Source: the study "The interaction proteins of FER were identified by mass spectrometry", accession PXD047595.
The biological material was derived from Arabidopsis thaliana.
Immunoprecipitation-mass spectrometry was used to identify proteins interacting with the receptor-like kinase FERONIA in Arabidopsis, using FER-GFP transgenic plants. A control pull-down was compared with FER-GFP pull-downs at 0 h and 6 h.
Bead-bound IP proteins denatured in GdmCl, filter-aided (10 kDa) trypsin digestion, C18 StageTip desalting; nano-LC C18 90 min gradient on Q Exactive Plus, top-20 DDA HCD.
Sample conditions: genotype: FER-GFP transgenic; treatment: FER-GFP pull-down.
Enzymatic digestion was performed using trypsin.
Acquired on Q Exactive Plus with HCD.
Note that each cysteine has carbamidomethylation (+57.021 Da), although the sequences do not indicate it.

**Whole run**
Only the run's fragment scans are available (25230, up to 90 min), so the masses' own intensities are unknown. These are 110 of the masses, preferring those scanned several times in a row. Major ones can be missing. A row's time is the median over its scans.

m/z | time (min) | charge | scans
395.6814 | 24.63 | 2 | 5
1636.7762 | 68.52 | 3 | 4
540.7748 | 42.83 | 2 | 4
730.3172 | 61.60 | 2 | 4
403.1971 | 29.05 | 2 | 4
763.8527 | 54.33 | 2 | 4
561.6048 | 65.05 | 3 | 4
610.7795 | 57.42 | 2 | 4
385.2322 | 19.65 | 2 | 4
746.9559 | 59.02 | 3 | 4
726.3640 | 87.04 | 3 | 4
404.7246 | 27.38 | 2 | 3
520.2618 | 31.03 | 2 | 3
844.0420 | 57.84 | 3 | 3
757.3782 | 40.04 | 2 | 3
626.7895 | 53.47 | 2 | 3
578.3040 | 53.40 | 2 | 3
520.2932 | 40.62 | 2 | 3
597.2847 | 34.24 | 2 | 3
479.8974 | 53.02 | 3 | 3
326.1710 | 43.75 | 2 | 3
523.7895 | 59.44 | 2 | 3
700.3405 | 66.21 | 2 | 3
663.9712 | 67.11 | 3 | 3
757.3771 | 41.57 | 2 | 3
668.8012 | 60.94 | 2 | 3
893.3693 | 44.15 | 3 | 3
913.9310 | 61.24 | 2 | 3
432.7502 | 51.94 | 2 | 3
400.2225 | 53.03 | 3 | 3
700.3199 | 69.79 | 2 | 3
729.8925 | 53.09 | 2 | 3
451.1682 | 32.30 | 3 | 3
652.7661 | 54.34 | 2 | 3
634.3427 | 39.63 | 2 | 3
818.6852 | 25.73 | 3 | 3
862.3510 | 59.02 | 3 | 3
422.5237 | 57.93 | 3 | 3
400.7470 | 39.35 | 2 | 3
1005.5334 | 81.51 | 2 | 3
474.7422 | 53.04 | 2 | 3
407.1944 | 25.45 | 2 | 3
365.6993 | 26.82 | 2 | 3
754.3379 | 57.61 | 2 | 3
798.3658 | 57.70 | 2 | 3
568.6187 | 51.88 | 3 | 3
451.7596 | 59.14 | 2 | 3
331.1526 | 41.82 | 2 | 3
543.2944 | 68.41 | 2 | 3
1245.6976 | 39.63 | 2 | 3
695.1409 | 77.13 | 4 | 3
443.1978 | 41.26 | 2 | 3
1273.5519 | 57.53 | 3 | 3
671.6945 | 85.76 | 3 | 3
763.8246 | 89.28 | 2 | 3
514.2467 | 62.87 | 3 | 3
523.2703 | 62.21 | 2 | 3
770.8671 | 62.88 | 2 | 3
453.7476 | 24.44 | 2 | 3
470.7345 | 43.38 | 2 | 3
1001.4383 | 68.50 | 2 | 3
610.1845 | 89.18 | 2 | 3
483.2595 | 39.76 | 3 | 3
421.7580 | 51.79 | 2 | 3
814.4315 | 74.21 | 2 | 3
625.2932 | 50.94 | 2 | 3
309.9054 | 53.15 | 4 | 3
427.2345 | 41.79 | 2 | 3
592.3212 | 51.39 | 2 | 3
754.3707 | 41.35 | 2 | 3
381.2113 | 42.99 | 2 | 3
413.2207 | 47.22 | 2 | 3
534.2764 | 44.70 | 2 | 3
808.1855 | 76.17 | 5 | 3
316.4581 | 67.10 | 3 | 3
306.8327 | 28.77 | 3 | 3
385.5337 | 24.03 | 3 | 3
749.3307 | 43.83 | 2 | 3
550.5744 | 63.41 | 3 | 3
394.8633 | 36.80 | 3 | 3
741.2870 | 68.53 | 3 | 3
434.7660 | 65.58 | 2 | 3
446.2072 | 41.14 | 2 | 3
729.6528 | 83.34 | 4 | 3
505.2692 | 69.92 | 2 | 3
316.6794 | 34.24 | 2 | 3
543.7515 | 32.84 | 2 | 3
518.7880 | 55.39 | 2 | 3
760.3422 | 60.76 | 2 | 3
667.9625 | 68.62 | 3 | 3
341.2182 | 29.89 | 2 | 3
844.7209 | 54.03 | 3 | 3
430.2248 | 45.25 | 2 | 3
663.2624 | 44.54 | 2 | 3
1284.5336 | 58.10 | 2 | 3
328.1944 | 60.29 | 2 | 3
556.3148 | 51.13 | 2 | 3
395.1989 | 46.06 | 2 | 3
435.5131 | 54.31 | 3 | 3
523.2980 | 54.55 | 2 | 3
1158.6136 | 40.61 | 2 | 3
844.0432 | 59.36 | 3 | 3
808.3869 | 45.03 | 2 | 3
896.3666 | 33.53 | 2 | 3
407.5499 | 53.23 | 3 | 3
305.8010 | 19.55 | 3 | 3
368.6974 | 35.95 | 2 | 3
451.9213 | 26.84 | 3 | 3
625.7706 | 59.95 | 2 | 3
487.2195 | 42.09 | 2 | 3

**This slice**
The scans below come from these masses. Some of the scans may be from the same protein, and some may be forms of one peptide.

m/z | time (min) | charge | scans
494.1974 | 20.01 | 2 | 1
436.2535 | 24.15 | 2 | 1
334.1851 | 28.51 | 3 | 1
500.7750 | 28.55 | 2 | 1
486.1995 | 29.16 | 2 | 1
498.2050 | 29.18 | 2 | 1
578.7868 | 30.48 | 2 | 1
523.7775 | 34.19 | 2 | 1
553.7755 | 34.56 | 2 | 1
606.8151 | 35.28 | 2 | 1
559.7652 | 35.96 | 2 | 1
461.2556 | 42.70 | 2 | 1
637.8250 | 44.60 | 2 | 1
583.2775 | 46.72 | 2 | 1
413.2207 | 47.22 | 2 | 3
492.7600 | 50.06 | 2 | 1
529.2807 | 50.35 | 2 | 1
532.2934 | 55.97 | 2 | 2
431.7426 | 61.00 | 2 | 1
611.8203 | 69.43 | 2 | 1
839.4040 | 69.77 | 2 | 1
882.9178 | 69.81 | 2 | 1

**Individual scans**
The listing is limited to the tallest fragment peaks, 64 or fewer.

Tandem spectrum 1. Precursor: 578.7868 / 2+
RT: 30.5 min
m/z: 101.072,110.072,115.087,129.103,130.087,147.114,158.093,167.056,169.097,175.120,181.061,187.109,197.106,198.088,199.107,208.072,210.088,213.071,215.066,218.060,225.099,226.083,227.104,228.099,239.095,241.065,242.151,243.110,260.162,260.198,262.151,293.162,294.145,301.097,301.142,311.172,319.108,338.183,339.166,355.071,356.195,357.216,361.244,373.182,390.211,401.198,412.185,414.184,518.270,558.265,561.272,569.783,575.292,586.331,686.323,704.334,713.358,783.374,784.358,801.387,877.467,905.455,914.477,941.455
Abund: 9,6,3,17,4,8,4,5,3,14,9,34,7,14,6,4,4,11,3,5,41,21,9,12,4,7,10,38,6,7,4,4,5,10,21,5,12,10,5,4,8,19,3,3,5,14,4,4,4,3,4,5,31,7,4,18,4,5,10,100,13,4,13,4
Fragment ions: 175.120 = y1, 262.151 = y2, 390.211 = y3, 518.270 = y4, 575.292 = y5, 704.334 = y6, 801.387 = y7, 401.198 = y7(2+), 914.477 = y8, 243.110 = b2, 356.195 = b3, 158.093 = y1-NH3, 373.182 = y3-NH3, 558.265 = y5-NH3, 686.323 = y6-H2O, 783.374 = y7-H2O, 784.358 = y7-NH3, 225.099 = b2-H2O, 226.083 = b2-NH3, 338.183 = b3-H2O, 339.166 = b3-NH3, 101.072 = a1, 569.783 = prec-H2O(2+), 199.107 = int PE-CO, 227.104 = int PE, 412.185 = int PEGQ
Top hit: QNLPEGQQSR (almost certain)
From: Rhodanese-like domain-containing protein 14, chloroplastic (At4g27700, Q94A65)

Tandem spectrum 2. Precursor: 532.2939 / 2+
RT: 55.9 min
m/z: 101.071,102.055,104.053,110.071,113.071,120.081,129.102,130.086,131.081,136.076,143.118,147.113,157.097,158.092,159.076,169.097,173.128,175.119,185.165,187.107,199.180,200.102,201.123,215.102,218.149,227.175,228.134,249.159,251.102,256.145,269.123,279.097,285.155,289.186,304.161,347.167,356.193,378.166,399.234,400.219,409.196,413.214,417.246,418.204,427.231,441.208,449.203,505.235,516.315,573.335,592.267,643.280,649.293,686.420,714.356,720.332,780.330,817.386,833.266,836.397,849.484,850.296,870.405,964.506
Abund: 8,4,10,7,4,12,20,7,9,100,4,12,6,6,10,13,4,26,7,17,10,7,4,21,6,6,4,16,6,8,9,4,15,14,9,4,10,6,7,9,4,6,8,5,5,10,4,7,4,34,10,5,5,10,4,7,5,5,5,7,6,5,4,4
Fragment ions: 147.113 = y1, 218.149 = y2, 289.186 = y3, 417.246 = y4, 516.315 = y5, 573.335 = y6, 686.420 = y7, 849.484 = y8, 964.506 = y9, 215.102 = b2, 378.166 = b3, 129.102 = y1-H2O, 130.086 = y1-NH3, 201.123 = y2-NH3, 399.234 = y4-H2O, 400.219 = y4-NH3, 187.107 = a2, 157.097 = int GV, 200.102 = int QA, 228.134 = int VQ, 251.102 = int DY-CO, 279.097 = int DY, 285.155 = int GVQ, 356.193 = int GVQA, 449.203 = int DYIG, 101.071 = immonium Q, 136.076 = immonium Y
Top hit: VDYIGVQAAK (almost certain)
From: Small ribosomal subunit protein uS7y (RPS5B, P51427)

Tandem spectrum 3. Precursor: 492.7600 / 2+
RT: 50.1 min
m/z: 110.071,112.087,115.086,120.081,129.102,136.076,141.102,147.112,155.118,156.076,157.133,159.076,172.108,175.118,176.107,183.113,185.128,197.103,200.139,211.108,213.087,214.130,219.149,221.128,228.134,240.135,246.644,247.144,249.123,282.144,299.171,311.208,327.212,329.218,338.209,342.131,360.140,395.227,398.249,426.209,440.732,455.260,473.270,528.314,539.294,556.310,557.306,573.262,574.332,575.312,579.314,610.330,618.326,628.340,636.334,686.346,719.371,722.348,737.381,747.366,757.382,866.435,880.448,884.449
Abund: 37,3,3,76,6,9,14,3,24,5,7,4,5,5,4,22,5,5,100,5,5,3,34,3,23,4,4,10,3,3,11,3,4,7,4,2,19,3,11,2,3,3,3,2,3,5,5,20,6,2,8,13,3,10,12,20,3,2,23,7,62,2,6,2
Fragment ions: 360.140 = y3, 573.262 = y5, 686.346 = y6, 757.382 = y7, 228.134 = b2, 299.171 = b3, 342.131 = y3-H2O, 211.108 = b2-NH3, 282.144 = b3-NH3, 395.227 = b4-NH3, 200.139 = a2, 327.212 = int IGR, 398.249 = int AIGR, 426.209 = int GRPD, 112.087 = immonium R-NH3
Top hit: NIAIGRPDE (highly likely)
From: Aquaporin TIP1-1 (TIP1-1, P25818)

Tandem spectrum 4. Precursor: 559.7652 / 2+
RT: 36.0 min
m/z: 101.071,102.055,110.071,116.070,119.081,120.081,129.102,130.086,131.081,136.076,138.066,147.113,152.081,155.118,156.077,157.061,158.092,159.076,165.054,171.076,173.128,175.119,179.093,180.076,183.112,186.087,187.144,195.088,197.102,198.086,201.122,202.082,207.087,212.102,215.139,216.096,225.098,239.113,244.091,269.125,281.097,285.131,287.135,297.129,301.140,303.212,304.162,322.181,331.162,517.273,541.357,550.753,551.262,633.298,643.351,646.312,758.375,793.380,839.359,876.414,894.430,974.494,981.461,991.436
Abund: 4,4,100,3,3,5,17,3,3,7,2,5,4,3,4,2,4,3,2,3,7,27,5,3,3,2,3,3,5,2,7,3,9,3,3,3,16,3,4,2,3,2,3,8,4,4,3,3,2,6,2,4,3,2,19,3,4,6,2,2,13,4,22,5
Fragment ions: 175.119 = y1, 304.162 = y2, 517.273 = y4, 646.312 = y5, 793.380 = y6, 894.430 = y7, 981.461 = y8, 225.098 = b2, 158.092 = y1-NH3, 287.135 = y2-NH3, 876.414 = y7-H2O, 207.087 = b2-H2O, 197.102 = a2, 550.753 = prec-H2O(2+), 216.096 = int EN-CO, 244.091 = int EN, 102.055 = immonium E, 110.071 = immonium H, 120.081 = immonium F
Top hit: HSTFENVER (almost certain)
From: Ras-related protein RABA1d (RABA1D, Q9SN35)

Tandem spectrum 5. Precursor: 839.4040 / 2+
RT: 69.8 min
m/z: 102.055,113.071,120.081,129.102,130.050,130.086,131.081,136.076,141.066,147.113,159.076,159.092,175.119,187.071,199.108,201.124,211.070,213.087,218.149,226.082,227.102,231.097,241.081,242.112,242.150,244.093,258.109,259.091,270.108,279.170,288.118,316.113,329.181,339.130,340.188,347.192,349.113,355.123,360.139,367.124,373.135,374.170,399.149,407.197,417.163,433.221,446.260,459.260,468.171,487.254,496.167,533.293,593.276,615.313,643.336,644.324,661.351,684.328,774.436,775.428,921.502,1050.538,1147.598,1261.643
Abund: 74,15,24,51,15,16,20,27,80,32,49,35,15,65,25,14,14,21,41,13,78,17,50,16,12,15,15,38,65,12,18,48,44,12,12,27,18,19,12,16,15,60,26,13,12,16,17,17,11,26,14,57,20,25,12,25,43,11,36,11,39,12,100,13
Fragment ions: 147.113 = y1, 218.149 = y2, 347.192 = y3, 446.260 = y4, 533.293 = y5, 661.351 = y6, 774.436 = y7, 921.502 = y8, 1050.538 = y9, 1147.598 = y10, 1261.643 = y11, 159.076 = b2, 288.118 = b3, 417.163 = b4, 129.102 = y1-H2O, 130.086 = y1-NH3, 201.124 = y2-NH3, 329.181 = y3-H2O, 643.336 = y6-H2O, 644.324 = y6-NH3, 141.066 = b2-H2O, 270.108 = b3-H2O, 399.149 = b4-H2O, 131.081 = a2, 199.108 = int PE-CO, 213.087 = int TE-H2O, 226.082 = int EN-H2O, 227.102 = int PE, 231.097 = int TE, 241.081 = int EE-H2O, 242.150 = int IQ, 244.093 = int EN, 259.091 = int EE, 355.123 = int EEN-H2O, 360.139 = int TEE, 373.135 = int EEN, 374.170 = int PEF, 487.254 = int PEFI, 615.313 = int PEFIQ, 102.055 = immonium E, 120.081 = immonium F
Top hit: GTEENPEFIQSVEAK (almost certain)
From: Rhodanese-like domain-containing protein 14, chloroplastic (At4g27700, Q94A65)

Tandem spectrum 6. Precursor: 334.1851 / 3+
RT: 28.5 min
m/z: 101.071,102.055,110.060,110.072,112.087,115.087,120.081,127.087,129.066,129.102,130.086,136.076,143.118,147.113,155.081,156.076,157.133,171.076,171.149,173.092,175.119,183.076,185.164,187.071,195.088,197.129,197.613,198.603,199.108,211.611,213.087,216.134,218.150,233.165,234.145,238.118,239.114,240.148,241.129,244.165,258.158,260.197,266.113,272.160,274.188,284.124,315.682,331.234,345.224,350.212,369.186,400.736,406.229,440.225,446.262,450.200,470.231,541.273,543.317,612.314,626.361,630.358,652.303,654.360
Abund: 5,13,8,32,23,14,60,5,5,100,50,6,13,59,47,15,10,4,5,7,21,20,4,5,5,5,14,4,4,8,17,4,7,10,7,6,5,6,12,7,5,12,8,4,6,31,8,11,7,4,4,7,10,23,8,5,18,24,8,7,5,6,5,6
Fragment ions: 147.113 = y1, 260.197 = y2, 331.234 = y3, 446.262 = y4, 543.317 = y5, 272.160 = y5(2+), 350.212 = y6(2+), 400.736 = y7(2+), 129.102 = y1-H2O, 130.086 = y1-NH3, 183.076 = b2-H2O, 284.124 = b3-H2O, 440.225 = b4-H2O, 652.303 = b6-H2O, 102.055 = a1, 173.092 = a2, 369.186 = int RPD, 112.087 = immonium R-NH3
Top hit: EATRPDALK (almost certain)
From: Aquaporin TIP1-1 (TIP1-1, P25818)

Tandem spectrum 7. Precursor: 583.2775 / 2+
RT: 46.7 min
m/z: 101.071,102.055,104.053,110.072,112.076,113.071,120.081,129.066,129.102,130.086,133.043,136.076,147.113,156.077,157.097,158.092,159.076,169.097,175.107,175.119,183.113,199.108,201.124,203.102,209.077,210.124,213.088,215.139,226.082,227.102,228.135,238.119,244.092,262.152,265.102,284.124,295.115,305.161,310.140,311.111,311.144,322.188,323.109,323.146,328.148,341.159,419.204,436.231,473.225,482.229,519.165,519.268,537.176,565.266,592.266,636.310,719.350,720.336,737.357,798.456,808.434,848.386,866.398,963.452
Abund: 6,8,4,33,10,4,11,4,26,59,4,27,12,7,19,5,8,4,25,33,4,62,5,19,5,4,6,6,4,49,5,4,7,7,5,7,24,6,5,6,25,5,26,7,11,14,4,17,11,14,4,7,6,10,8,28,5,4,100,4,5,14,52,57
Fragment ions: 175.119 = y1, 322.188 = y2, 436.231 = y3, 565.266 = y4, 636.310 = y5, 737.357 = y6, 866.398 = y7, 963.452 = y8, 482.229 = y8(2+), 203.102 = b2, 158.092 = y1-NH3, 305.161 = y2-NH3, 419.204 = y3-NH3, 719.350 = y6-H2O, 720.336 = y6-NH3, 848.386 = y7-H2O, 473.225 = y8-H2O(2+), 175.107 = a2, 199.108 = int TP, 226.082 = int EN-H2O, 227.102 = int PE, 244.092 = int EN, 310.140 = int TPE-H2O, 328.148 = int TPE, 102.055 = immonium E, 120.081 = immonium F
Top hit: TTPETAENFR (almost certain)
From: Peptidyl-prolyl cis-trans isomerase CYP19-1 (CYP19-1, Q38900)

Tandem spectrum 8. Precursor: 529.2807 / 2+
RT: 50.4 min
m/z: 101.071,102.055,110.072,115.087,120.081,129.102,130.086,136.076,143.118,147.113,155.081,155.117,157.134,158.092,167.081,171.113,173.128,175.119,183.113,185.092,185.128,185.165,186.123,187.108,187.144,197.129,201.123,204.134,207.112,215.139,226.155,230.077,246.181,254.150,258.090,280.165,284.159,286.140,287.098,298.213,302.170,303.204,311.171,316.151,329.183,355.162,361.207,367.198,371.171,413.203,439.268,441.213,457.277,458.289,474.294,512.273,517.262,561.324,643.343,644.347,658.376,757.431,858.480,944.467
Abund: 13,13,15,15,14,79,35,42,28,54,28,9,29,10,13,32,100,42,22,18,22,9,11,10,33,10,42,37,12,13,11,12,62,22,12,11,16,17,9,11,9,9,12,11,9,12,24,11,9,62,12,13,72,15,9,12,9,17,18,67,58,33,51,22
Fragment ions: 147.113 = y1, 246.181 = y2, 361.207 = y3, 474.294 = y4, 561.324 = y5, 658.376 = y6, 944.467 = y9, 171.113 = b2, 286.140 = b3, 129.102 = y1-H2O, 130.086 = y1-NH3, 143.118 = a2, 287.098 = int GDN, 316.151 = int SID, 413.203 = int PSID, 512.273 = int PSIDV
Top hit: LGDNPSIDVK (almost certain)
From: ATP synthase subunit gamma, mitochondrial (ATPC, Q96250)

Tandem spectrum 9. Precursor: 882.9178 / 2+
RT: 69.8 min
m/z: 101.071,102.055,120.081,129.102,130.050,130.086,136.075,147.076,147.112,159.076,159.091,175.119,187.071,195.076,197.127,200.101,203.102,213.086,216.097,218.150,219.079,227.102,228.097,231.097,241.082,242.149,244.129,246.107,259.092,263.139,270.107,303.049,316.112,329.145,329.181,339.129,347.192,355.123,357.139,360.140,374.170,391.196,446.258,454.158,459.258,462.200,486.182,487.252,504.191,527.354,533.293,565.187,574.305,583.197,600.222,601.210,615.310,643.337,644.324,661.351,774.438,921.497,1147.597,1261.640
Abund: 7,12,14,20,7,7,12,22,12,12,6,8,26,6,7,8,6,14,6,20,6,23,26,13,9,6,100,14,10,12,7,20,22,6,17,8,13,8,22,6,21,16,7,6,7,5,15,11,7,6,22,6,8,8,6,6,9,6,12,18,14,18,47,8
Compared with scan 5, the neutral mass is about 87.03 Da heavier. Recurring here: that scan's y3, y4, y5, y6, y7, y8, y10 and y11. Moved by the same mass: that scan's b2 to 246.107 (b3 here), b4 to 504.191 (b5 here).
Fragment ions: 147.112 = y1, 218.150 = y2, 347.192 = y3, 446.258 = y4, 533.293 = y5, 661.351 = y6, 774.438 = y7, 921.497 = y8, 1147.597 = y10, 574.305 = y10(2+), 1261.640 = y11, 246.107 = b3, 504.191 = b5, 129.102 = y1-H2O, 130.086 = y1-NH3, 329.181 = y3-H2O, 643.337 = y6-H2O, 644.324 = y6-NH3, 228.097 = b3-H2O, 357.139 = b4-H2O, 486.182 = b5-H2O, 600.222 = b6-H2O, 601.210 = b6-NH3, 360.140 = int TEE, 374.170 = int PEF, 487.252 = int PEFI, 615.310 = int PEFIQ, 101.071 = immonium Q, 102.055 = immonium E, 120.081 = immonium F
Top hit: SGTEENPEFIQSVEAK (almost certain)
From: Rhodanese-like domain-containing protein 14, chloroplastic (At4g27700, Q94A65)

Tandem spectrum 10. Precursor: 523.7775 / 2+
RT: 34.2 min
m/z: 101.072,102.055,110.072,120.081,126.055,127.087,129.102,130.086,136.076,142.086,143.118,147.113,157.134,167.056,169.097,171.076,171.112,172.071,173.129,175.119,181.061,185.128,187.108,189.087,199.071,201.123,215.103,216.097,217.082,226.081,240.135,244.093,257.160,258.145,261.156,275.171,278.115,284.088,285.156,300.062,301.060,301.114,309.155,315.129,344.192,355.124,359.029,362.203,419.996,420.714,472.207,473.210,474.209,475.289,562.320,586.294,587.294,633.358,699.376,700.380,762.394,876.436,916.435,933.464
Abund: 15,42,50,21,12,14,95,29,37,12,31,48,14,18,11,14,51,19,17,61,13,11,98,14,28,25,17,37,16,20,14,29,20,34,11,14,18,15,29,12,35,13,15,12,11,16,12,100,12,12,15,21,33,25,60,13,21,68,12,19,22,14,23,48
Fragment ions: 147.113 = y1, 275.171 = y2, 362.203 = y3, 475.289 = y4, 562.320 = y5, 633.358 = y6, 762.394 = y7, 876.436 = y8, 933.464 = y9, 171.112 = b2, 285.156 = b3, 129.102 = y1-H2O, 130.086 = y1-NH3, 258.145 = y2-NH3, 344.192 = y3-H2O, 916.435 = y9-NH3, 143.118 = a2, 257.160 = a3, 301.114 = int GNE, 315.129 = int NEA, 101.072 = immonium Q, 102.055 = immonium E
Top hit: LGNEASISQK (almost certain)
From: Protein DUF642 L-GALACTONO-1,4-LACTONE-RESPONSIVE GENE 1 (DGR1, Q9SSB7)

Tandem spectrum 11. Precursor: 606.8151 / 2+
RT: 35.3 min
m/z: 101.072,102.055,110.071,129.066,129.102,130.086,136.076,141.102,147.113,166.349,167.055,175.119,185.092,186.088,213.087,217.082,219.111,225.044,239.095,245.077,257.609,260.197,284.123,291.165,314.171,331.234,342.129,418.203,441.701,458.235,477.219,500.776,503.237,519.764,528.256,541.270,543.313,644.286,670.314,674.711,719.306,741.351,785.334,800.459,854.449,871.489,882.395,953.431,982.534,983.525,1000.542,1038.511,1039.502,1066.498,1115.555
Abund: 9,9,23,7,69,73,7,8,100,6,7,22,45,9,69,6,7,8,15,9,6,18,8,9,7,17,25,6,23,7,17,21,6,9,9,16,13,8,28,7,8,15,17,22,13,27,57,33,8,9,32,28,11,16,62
Compared with scan 6, this peptide measures about 212.08 Da heavier. Recurring here: scan 6's y1, y2, y3 and y5.
Fragment ions: 147.113 = y1, 260.197 = y2, 331.234 = y3, 543.313 = y5, 800.459 = y7, 1000.542 = y9, 500.776 = y9(2+), 213.087 = b2, 342.129 = b3, 670.314 = b6, 882.395 = b8, 441.701 = b8(2+), 953.431 = b9, 477.219 = b9(2+), 129.102 = y1-H2O, 130.086 = y1-NH3, 982.534 = y9-H2O, 185.092 = a2, 217.082 = int DE-CO, 245.077 = int DE, 284.123 = int PDA, 458.235 = int EATR, 102.055 = immonium E
Top hit: PDEATRPDALK (almost certain)
From: Aquaporin TIP1-1 (TIP1-1, P25818)

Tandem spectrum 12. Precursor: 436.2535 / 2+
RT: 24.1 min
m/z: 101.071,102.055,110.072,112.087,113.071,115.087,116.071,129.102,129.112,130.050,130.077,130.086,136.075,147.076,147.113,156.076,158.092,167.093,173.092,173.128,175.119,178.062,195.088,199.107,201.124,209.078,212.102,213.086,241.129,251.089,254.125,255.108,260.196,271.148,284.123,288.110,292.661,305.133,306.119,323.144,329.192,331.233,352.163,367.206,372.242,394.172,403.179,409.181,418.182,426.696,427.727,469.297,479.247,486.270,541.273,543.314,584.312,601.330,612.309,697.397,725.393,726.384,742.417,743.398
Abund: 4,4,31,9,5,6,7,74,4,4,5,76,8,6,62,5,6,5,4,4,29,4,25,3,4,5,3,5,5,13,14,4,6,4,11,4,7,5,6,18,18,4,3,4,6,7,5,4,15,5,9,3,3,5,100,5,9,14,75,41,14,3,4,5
Relative to scan 6, this peptide measures about 129.04 Da lighter. Shared peaks include that scan's y1, y2, y3 and y5.
Fragment ions: 147.113 = y1, 260.196 = y2, 331.233 = y3, 543.314 = y5, 173.092 = b2, 329.192 = b3, 541.273 = b5, 612.309 = b6, 725.393 = b7, 129.102 = y1-H2O, 130.086 = y1-NH3, 584.312 = a6, 697.397 = a7, 213.086 = int PD, 284.123 = int PDA, 112.087 = immonium R-NH3, 129.112 = immonium R
Top hit: ATRPDALK (highly likely)
From: Aquaporin TIP1-1 (TIP1-1, P25818)

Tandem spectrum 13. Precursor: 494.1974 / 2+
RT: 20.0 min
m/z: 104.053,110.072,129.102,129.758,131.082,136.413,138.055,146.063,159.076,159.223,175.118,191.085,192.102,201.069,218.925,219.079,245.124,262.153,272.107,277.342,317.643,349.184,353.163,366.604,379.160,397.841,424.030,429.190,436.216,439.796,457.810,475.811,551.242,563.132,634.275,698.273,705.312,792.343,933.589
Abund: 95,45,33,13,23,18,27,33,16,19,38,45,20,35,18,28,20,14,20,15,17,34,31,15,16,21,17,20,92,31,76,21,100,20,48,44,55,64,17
Fragment ions: 175.118 = y1, 262.153 = y2, 349.184 = y3, 436.216 = y4, 551.242 = y5, 698.273 = y6, 219.079 = b2, 245.124 = y2-NH3, 634.275 = y6-CH4SO, 705.312 = y7-CH4SO, 792.343 = y8-CH4SO, 201.069 = b2-H2O, 272.107 = b3-H2O, 191.085 = a2, 131.082 = int SA-CO, 159.076 = int SA, 104.053 = immonium M
Top hit: MSAM(ox)DSSSR (almost certain)
From: ATP synthase subunit gamma, mitochondrial (ATPC, Q96250)

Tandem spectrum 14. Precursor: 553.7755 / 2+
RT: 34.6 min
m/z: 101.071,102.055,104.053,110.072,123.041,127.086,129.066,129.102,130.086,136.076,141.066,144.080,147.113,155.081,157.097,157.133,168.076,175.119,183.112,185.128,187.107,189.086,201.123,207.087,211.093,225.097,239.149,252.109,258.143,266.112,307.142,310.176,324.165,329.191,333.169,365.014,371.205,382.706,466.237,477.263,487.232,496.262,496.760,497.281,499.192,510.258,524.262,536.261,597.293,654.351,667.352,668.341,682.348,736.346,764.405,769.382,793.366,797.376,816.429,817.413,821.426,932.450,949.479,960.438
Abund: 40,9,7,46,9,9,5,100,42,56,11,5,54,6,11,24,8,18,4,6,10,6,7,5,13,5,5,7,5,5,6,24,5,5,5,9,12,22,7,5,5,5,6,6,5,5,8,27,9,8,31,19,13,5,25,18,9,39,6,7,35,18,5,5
Fragment ions: 147.113 = y1, 310.176 = y2, 510.258 = y4, 736.346 = y6, 496.262 = y8(2+), 371.205 = b3, 597.293 = b5, 668.341 = b6, 797.376 = b7, 960.438 = b8, 129.102 = y1-H2O, 130.086 = y1-NH3, 187.107 = a2, 769.382 = a7, 932.450 = a8, 102.055 = immonium E, 136.076 = immonium Y, 496.760 = y8(2+) M+1
Top hit: DVRPEAEYK (almost certain)
From: Rhodanese-like domain-containing protein 14, chloroplastic (At4g27700, Q94A65)

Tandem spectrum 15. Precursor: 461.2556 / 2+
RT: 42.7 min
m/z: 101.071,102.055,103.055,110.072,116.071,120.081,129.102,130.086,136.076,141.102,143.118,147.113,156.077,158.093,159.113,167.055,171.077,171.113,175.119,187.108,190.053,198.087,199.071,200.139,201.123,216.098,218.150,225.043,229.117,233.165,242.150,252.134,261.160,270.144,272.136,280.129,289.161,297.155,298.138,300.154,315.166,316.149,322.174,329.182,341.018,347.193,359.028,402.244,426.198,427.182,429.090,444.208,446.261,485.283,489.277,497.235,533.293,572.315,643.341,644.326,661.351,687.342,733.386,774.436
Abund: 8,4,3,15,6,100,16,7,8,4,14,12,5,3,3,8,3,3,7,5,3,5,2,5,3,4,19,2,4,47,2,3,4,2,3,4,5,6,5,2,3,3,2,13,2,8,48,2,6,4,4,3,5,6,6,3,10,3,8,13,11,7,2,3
Relative to scan 5, this peptide measures about 756.30 Da lighter. Recurring here: scan 5's y1, y2, y3, y4, y5, y6 and y7.
Fragment ions: 147.113 = y1, 218.150 = y2, 347.193 = y3, 446.261 = y4, 533.293 = y5, 661.351 = y6, 774.436 = y7, 261.160 = b2, 129.102 = y1-H2O, 130.086 = y1-NH3, 200.139 = y2-H2O, 201.123 = y2-NH3, 329.182 = y3-H2O, 643.341 = y6-H2O, 644.326 = y6-NH3, 322.174 = y6-H2O(2+), 687.342 = b6-NH3, 233.165 = a2, 159.113 = int SV-CO, 187.108 = int SV, 198.087 = int QS-H2O, 216.098 = int QS, 229.117 = int VE, 242.150 = int IQ, 297.155 = int QSV-H2O, 298.138 = int SVE-H2O, 300.154 = int VEA, 315.166 = int QSV, 316.149 = int SVE, 444.208 = int QSVE, 101.071 = immonium Q, 102.055 = immonium E, 120.081 = immonium F
Top hit: FIQSVEAK (almost certain)
From: Rhodanese-like domain-containing protein 14, chloroplastic (At4g27700, Q94A65)

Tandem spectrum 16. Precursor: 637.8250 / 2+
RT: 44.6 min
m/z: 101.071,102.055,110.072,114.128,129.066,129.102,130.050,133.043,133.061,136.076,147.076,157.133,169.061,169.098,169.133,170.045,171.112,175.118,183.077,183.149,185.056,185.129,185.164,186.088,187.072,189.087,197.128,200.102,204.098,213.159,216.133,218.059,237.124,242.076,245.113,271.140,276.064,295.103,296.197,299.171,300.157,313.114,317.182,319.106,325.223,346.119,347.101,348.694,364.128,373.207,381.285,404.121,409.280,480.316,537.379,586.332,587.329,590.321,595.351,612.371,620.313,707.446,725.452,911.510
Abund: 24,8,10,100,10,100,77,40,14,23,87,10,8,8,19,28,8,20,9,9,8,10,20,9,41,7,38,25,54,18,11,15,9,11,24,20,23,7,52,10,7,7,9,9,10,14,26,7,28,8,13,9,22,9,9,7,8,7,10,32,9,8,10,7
Fragment ions: 147.076 = y1, 204.098 = y2, 364.128 = y3, 189.087 = b2, 317.182 = b3, 612.371 = b6, 725.452 = b7, 911.510 = b9, 129.066 = y1-H2O, 130.050 = y1-NH3, 186.088 = y2-H2O, 187.072 = y2-NH3, 346.119 = y3-H2O, 347.101 = y3-NH3, 299.171 = b3-H2O, 300.157 = b3-NH3, 595.351 = b6-NH3, 707.446 = b7-H2O, 296.197 = int PVV, 325.223 = int KPV, 404.121 = int ADCG, 409.280 = int PVVI, 480.316 = int PVVIA, 101.071 = immonium Q, 133.043 = immonium C(cam)
Top hit: TSKPVVIADCGQ (almost certain)
From: Peptidyl-prolyl cis-trans isomerase CYP19-1 (CYP19-1, Q38900)

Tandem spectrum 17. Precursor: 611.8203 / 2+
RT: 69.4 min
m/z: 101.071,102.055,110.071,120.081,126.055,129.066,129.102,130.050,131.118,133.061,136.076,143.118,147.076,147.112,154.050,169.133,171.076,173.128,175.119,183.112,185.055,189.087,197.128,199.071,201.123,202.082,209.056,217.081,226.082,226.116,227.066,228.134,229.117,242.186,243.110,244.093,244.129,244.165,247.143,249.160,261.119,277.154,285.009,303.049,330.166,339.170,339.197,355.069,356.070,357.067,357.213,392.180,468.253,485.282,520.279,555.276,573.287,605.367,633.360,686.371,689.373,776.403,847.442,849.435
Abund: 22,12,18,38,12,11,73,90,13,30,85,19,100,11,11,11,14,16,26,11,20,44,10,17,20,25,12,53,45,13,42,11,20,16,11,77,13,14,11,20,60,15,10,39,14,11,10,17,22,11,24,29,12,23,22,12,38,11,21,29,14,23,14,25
Fragment ions: 147.076 = y1, 261.119 = y2, 217.081 = b2, 330.166 = b3, 573.287 = b5, 686.371 = b6, 849.435 = b7, 129.066 = y1-H2O, 130.050 = y1-NH3, 243.110 = y2-H2O, 244.093 = y2-NH3, 199.071 = b2-H2O, 555.276 = b5-H2O, 189.087 = a2, 357.213 = int LKD, 392.180 = int DLY, 520.279 = int KDLY, 101.071 = immonium Q, 102.055 = immonium E, 136.076 = immonium Y
Top hit: SELKDLYINQ (almost certain)
From: Small ribosomal subunit protein eS7y (RPS7B, Q9M885) (or a close relative)

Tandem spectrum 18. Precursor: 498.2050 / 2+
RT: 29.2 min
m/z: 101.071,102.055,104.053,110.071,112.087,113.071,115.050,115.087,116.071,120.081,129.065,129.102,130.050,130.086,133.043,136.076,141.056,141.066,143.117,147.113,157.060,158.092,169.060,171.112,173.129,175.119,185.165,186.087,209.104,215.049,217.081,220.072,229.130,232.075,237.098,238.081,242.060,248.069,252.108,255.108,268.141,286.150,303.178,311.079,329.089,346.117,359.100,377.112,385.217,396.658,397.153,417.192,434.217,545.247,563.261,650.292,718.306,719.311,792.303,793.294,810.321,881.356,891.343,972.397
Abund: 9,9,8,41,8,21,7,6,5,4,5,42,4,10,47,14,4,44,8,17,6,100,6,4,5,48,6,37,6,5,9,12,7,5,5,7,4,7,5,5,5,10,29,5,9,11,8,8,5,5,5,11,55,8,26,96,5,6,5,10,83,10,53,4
Fragment ions: 175.119 = y1, 303.178 = y3, 434.217 = y4, 563.261 = y5, 650.292 = y6, 810.321 = y7, 881.356 = y8, 186.087 = b2, 346.117 = b3, 229.130 = y2-NH3, 286.150 = y3-NH3, 417.192 = y4-NH3, 545.247 = y5-H2O, 793.294 = y7-NH3, 396.658 = y7-H2O(2+), 397.153 = y7-NH3(2+), 169.060 = b2-NH3, 329.089 = b3-NH3, 158.092 = a2, 101.071 = int GA-CO, 129.065 = int GA, 217.081 = int SE, 232.075 = int AC, 248.069 = int CS, 359.100 = int CSE-H2O, 377.112 = int CSE, 102.055 = immonium E, 104.053 = immonium M, 112.087 = immonium R-NH3, 133.043 = immonium C(cam)
Top hit: NACSEMGAR (almost certain)
From: ATP synthase subunit gamma, mitochondrial (ATPC, Q96250)

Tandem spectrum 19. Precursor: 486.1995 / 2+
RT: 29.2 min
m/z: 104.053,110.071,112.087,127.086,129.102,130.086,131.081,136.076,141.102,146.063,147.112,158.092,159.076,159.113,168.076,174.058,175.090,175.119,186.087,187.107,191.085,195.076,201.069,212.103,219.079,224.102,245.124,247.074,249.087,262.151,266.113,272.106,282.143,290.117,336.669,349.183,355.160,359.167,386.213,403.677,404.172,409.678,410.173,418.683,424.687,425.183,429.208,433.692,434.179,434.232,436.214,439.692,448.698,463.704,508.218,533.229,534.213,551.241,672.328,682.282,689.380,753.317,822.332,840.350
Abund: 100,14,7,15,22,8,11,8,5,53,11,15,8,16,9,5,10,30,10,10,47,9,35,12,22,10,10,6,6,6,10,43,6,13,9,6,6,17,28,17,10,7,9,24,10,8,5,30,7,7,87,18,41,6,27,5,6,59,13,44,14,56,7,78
Compared with scan 13, the neutral mass is about 16.00 Da lighter. Shared peaks include that scan's b2, y1, y2, y3, y4 and y5. Moved by the same mass: that scan's y6 to 682.282.
Fragment ions: 175.119 = y1, 262.151 = y2, 349.183 = y3, 436.214 = y4, 551.241 = y5, 682.282 = y6, 753.317 = y7, 840.350 = y8, 219.079 = b2, 290.117 = b3, 158.092 = y1-NH3, 245.124 = y2-NH3, 533.229 = y5-H2O, 534.213 = y5-NH3, 822.332 = y8-H2O, 201.069 = b2-H2O, 272.106 = b3-H2O, 191.085 = a2, 131.081 = int SA-CO, 159.076 = int SA, 247.074 = int MD, 104.053 = immonium M, 112.087 = immonium R-NH3
Top hit: MSAMDSSSR (almost certain)
From: ATP synthase subunit gamma, mitochondrial (ATPC, Q96250)

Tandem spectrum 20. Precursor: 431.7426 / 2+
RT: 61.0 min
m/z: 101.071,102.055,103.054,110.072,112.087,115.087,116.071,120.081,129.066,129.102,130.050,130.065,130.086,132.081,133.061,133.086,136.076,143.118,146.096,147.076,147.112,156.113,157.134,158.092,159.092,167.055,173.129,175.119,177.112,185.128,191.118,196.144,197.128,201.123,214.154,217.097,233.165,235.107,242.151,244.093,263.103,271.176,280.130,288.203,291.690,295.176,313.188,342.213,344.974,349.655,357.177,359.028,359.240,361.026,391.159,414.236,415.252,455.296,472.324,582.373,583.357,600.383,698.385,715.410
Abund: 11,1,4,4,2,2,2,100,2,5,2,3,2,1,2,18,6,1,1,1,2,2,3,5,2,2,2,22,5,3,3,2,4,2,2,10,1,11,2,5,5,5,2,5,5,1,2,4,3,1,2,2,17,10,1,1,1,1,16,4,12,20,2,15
Fragment ions: 175.119 = y1, 288.203 = y2, 359.240 = y3, 472.324 = y4, 600.383 = y5, 715.410 = y6, 263.103 = b2, 391.159 = b3, 158.092 = y1-NH3, 271.176 = y2-NH3, 342.213 = y3-NH3, 455.296 = y4-NH3, 583.357 = y5-NH3, 698.385 = y6-NH3, 235.107 = a2, 157.134 = int LA-CO, 185.128 = int LA, 214.154 = int QL-CO, 242.151 = int QL, 244.093 = int DQ, 313.188 = int QLA, 357.177 = int DQL, 101.071 = immonium Q, 112.087 = immonium R-NH3, 120.081 = immonium F
Top hit: FDQLALR (almost certain)
From: Large ribosomal subunit protein eL18y (RPL18B, P42791) (or a close relative)

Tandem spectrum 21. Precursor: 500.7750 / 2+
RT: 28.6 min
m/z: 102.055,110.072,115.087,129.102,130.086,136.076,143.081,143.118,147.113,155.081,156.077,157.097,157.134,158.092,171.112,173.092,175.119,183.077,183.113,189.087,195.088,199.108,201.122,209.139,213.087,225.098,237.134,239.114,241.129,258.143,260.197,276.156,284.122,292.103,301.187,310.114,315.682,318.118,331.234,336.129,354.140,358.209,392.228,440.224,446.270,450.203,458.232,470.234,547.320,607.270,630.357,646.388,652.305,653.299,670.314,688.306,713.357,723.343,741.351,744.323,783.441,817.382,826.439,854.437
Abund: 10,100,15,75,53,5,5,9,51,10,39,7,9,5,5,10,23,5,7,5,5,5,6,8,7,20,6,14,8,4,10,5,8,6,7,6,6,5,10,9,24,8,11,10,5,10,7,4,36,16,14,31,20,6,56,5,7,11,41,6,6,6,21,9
The same neutral mass as scan 6, in a different charge state and at about the same time. Recurring here: scan 6's y1, y2 and y3.
Fragment ions: 147.113 = y1, 260.197 = y2, 331.234 = y3, 458.232 = b4, 670.314 = b6, 741.351 = b7, 854.437 = b8, 129.102 = y1-H2O, 130.086 = y1-NH3, 783.441 = y7-NH3, 183.077 = b2-H2O, 284.122 = b3-H2O, 440.224 = b4-H2O, 652.305 = b6-H2O, 723.343 = b7-H2O, 102.055 = a1, 173.092 = a2, 713.357 = a7, 826.439 = a8, 470.234 = int TRPD
Top hit: EATRPDALK (almost certain)
From: Aquaporin TIP1-1 (TIP1-1, P25818)

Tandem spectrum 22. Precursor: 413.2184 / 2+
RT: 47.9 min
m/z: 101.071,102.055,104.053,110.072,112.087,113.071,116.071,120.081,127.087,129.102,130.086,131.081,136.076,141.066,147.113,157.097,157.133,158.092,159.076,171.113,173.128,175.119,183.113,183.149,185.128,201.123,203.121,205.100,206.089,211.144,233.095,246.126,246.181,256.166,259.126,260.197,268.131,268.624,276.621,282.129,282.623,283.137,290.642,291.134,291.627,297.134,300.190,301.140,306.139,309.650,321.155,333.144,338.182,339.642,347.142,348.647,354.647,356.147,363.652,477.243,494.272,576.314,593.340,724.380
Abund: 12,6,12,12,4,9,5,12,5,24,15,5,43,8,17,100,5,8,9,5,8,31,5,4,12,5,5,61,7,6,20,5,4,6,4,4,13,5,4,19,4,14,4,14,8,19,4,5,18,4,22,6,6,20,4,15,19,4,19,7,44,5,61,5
Fragment ions: 175.119 = y1, 338.182 = y2, 494.272 = y4, 593.340 = y5, 724.380 = y6, 233.095 = b2, 158.092 = y1-NH3, 321.155 = y2-NH3, 477.243 = y4-NH3, 576.314 = y5-NH3, 205.100 = a2, 256.166 = int VGV, 104.053 = immonium M, 112.087 = immonium R-NH3, 136.076 = immonium Y
Top hit: TMVGVYR (almost certain)
From: Small ribosomal subunit protein eS7y (RPS7B, Q9M885) (or a close relative)

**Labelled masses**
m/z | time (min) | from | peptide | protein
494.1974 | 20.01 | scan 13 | MSAM(ox)DSSSR | ATPC
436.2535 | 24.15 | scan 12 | ATRPDALK | TIP1-1
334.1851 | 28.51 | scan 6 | EATRPDALK | TIP1-1
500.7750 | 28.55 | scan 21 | EATRPDALK | TIP1-1
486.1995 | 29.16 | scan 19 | MSAMDSSSR | ATPC
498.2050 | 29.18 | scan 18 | NACSEMGAR | ATPC
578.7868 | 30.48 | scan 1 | QNLPEGQQSR | At4g27700
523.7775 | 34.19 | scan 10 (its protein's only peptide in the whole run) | LGNEASISQK | DGR1 (rests on one peptide)
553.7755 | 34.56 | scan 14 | DVRPEAEYK | At4g27700
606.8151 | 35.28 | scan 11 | PDEATRPDALK | TIP1-1
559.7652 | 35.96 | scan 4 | HSTFENVER | RABA1D
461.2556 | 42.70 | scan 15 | FIQSVEAK | At4g27700
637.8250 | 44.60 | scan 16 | TSKPVVIADCGQ | CYP19-1
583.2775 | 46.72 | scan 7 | TTPETAENFR | CYP19-1
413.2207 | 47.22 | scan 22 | TMVGVYR | RPS7B (or a close relative)
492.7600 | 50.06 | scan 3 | NIAIGRPDE | TIP1-1
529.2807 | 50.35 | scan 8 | LGDNPSIDVK | ATPC
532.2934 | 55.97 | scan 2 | VDYIGVQAAK | RPS5B
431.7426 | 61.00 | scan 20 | FDQLALR | RPL18B (or a close relative)
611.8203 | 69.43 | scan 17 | SELKDLYINQ | RPS7B (or a close relative)
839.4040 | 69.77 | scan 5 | GTEENPEFIQSVEAK | At4g27700
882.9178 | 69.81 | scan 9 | SGTEENPEFIQSVEAK | At4g27700

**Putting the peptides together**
- Scans 1, 5, 9, 14 and 15: 5 peptides of Rhodanese-like domain-containing protein 14, chloroplastic (At4g27700, Q94A65). These scans cover residues 95-103, 140-155 and 176-185 of its 224 residues.
- Scans 3, 6, 11, 12 and 21: 4 peptides of Aquaporin TIP1-1 (TIP1-1, P25818). These scans cover residues 5-21 of its 251 residues.
- Scans 7 and 16: 2 peptides of Peptidyl-prolyl cis-trans isomerase CYP19-1 (CYP19-1, Q38900). These scans cover residues 29-38 and 160-171 of its 173 residues.
- Scans 8, 13, 18 and 19: 3 peptides of ATP synthase subunit gamma, mitochondrial (ATPC, Q96250). These scans cover residues 94-103 and 269-286 of its 325 residues.
- Scans 17 and 22: 2 peptides of Small ribosomal subunit protein eS7y (RPS7B, Q9M885). These scans cover residues 39-48 and 169-175 of its 191 residues. Each could also come from a close relative.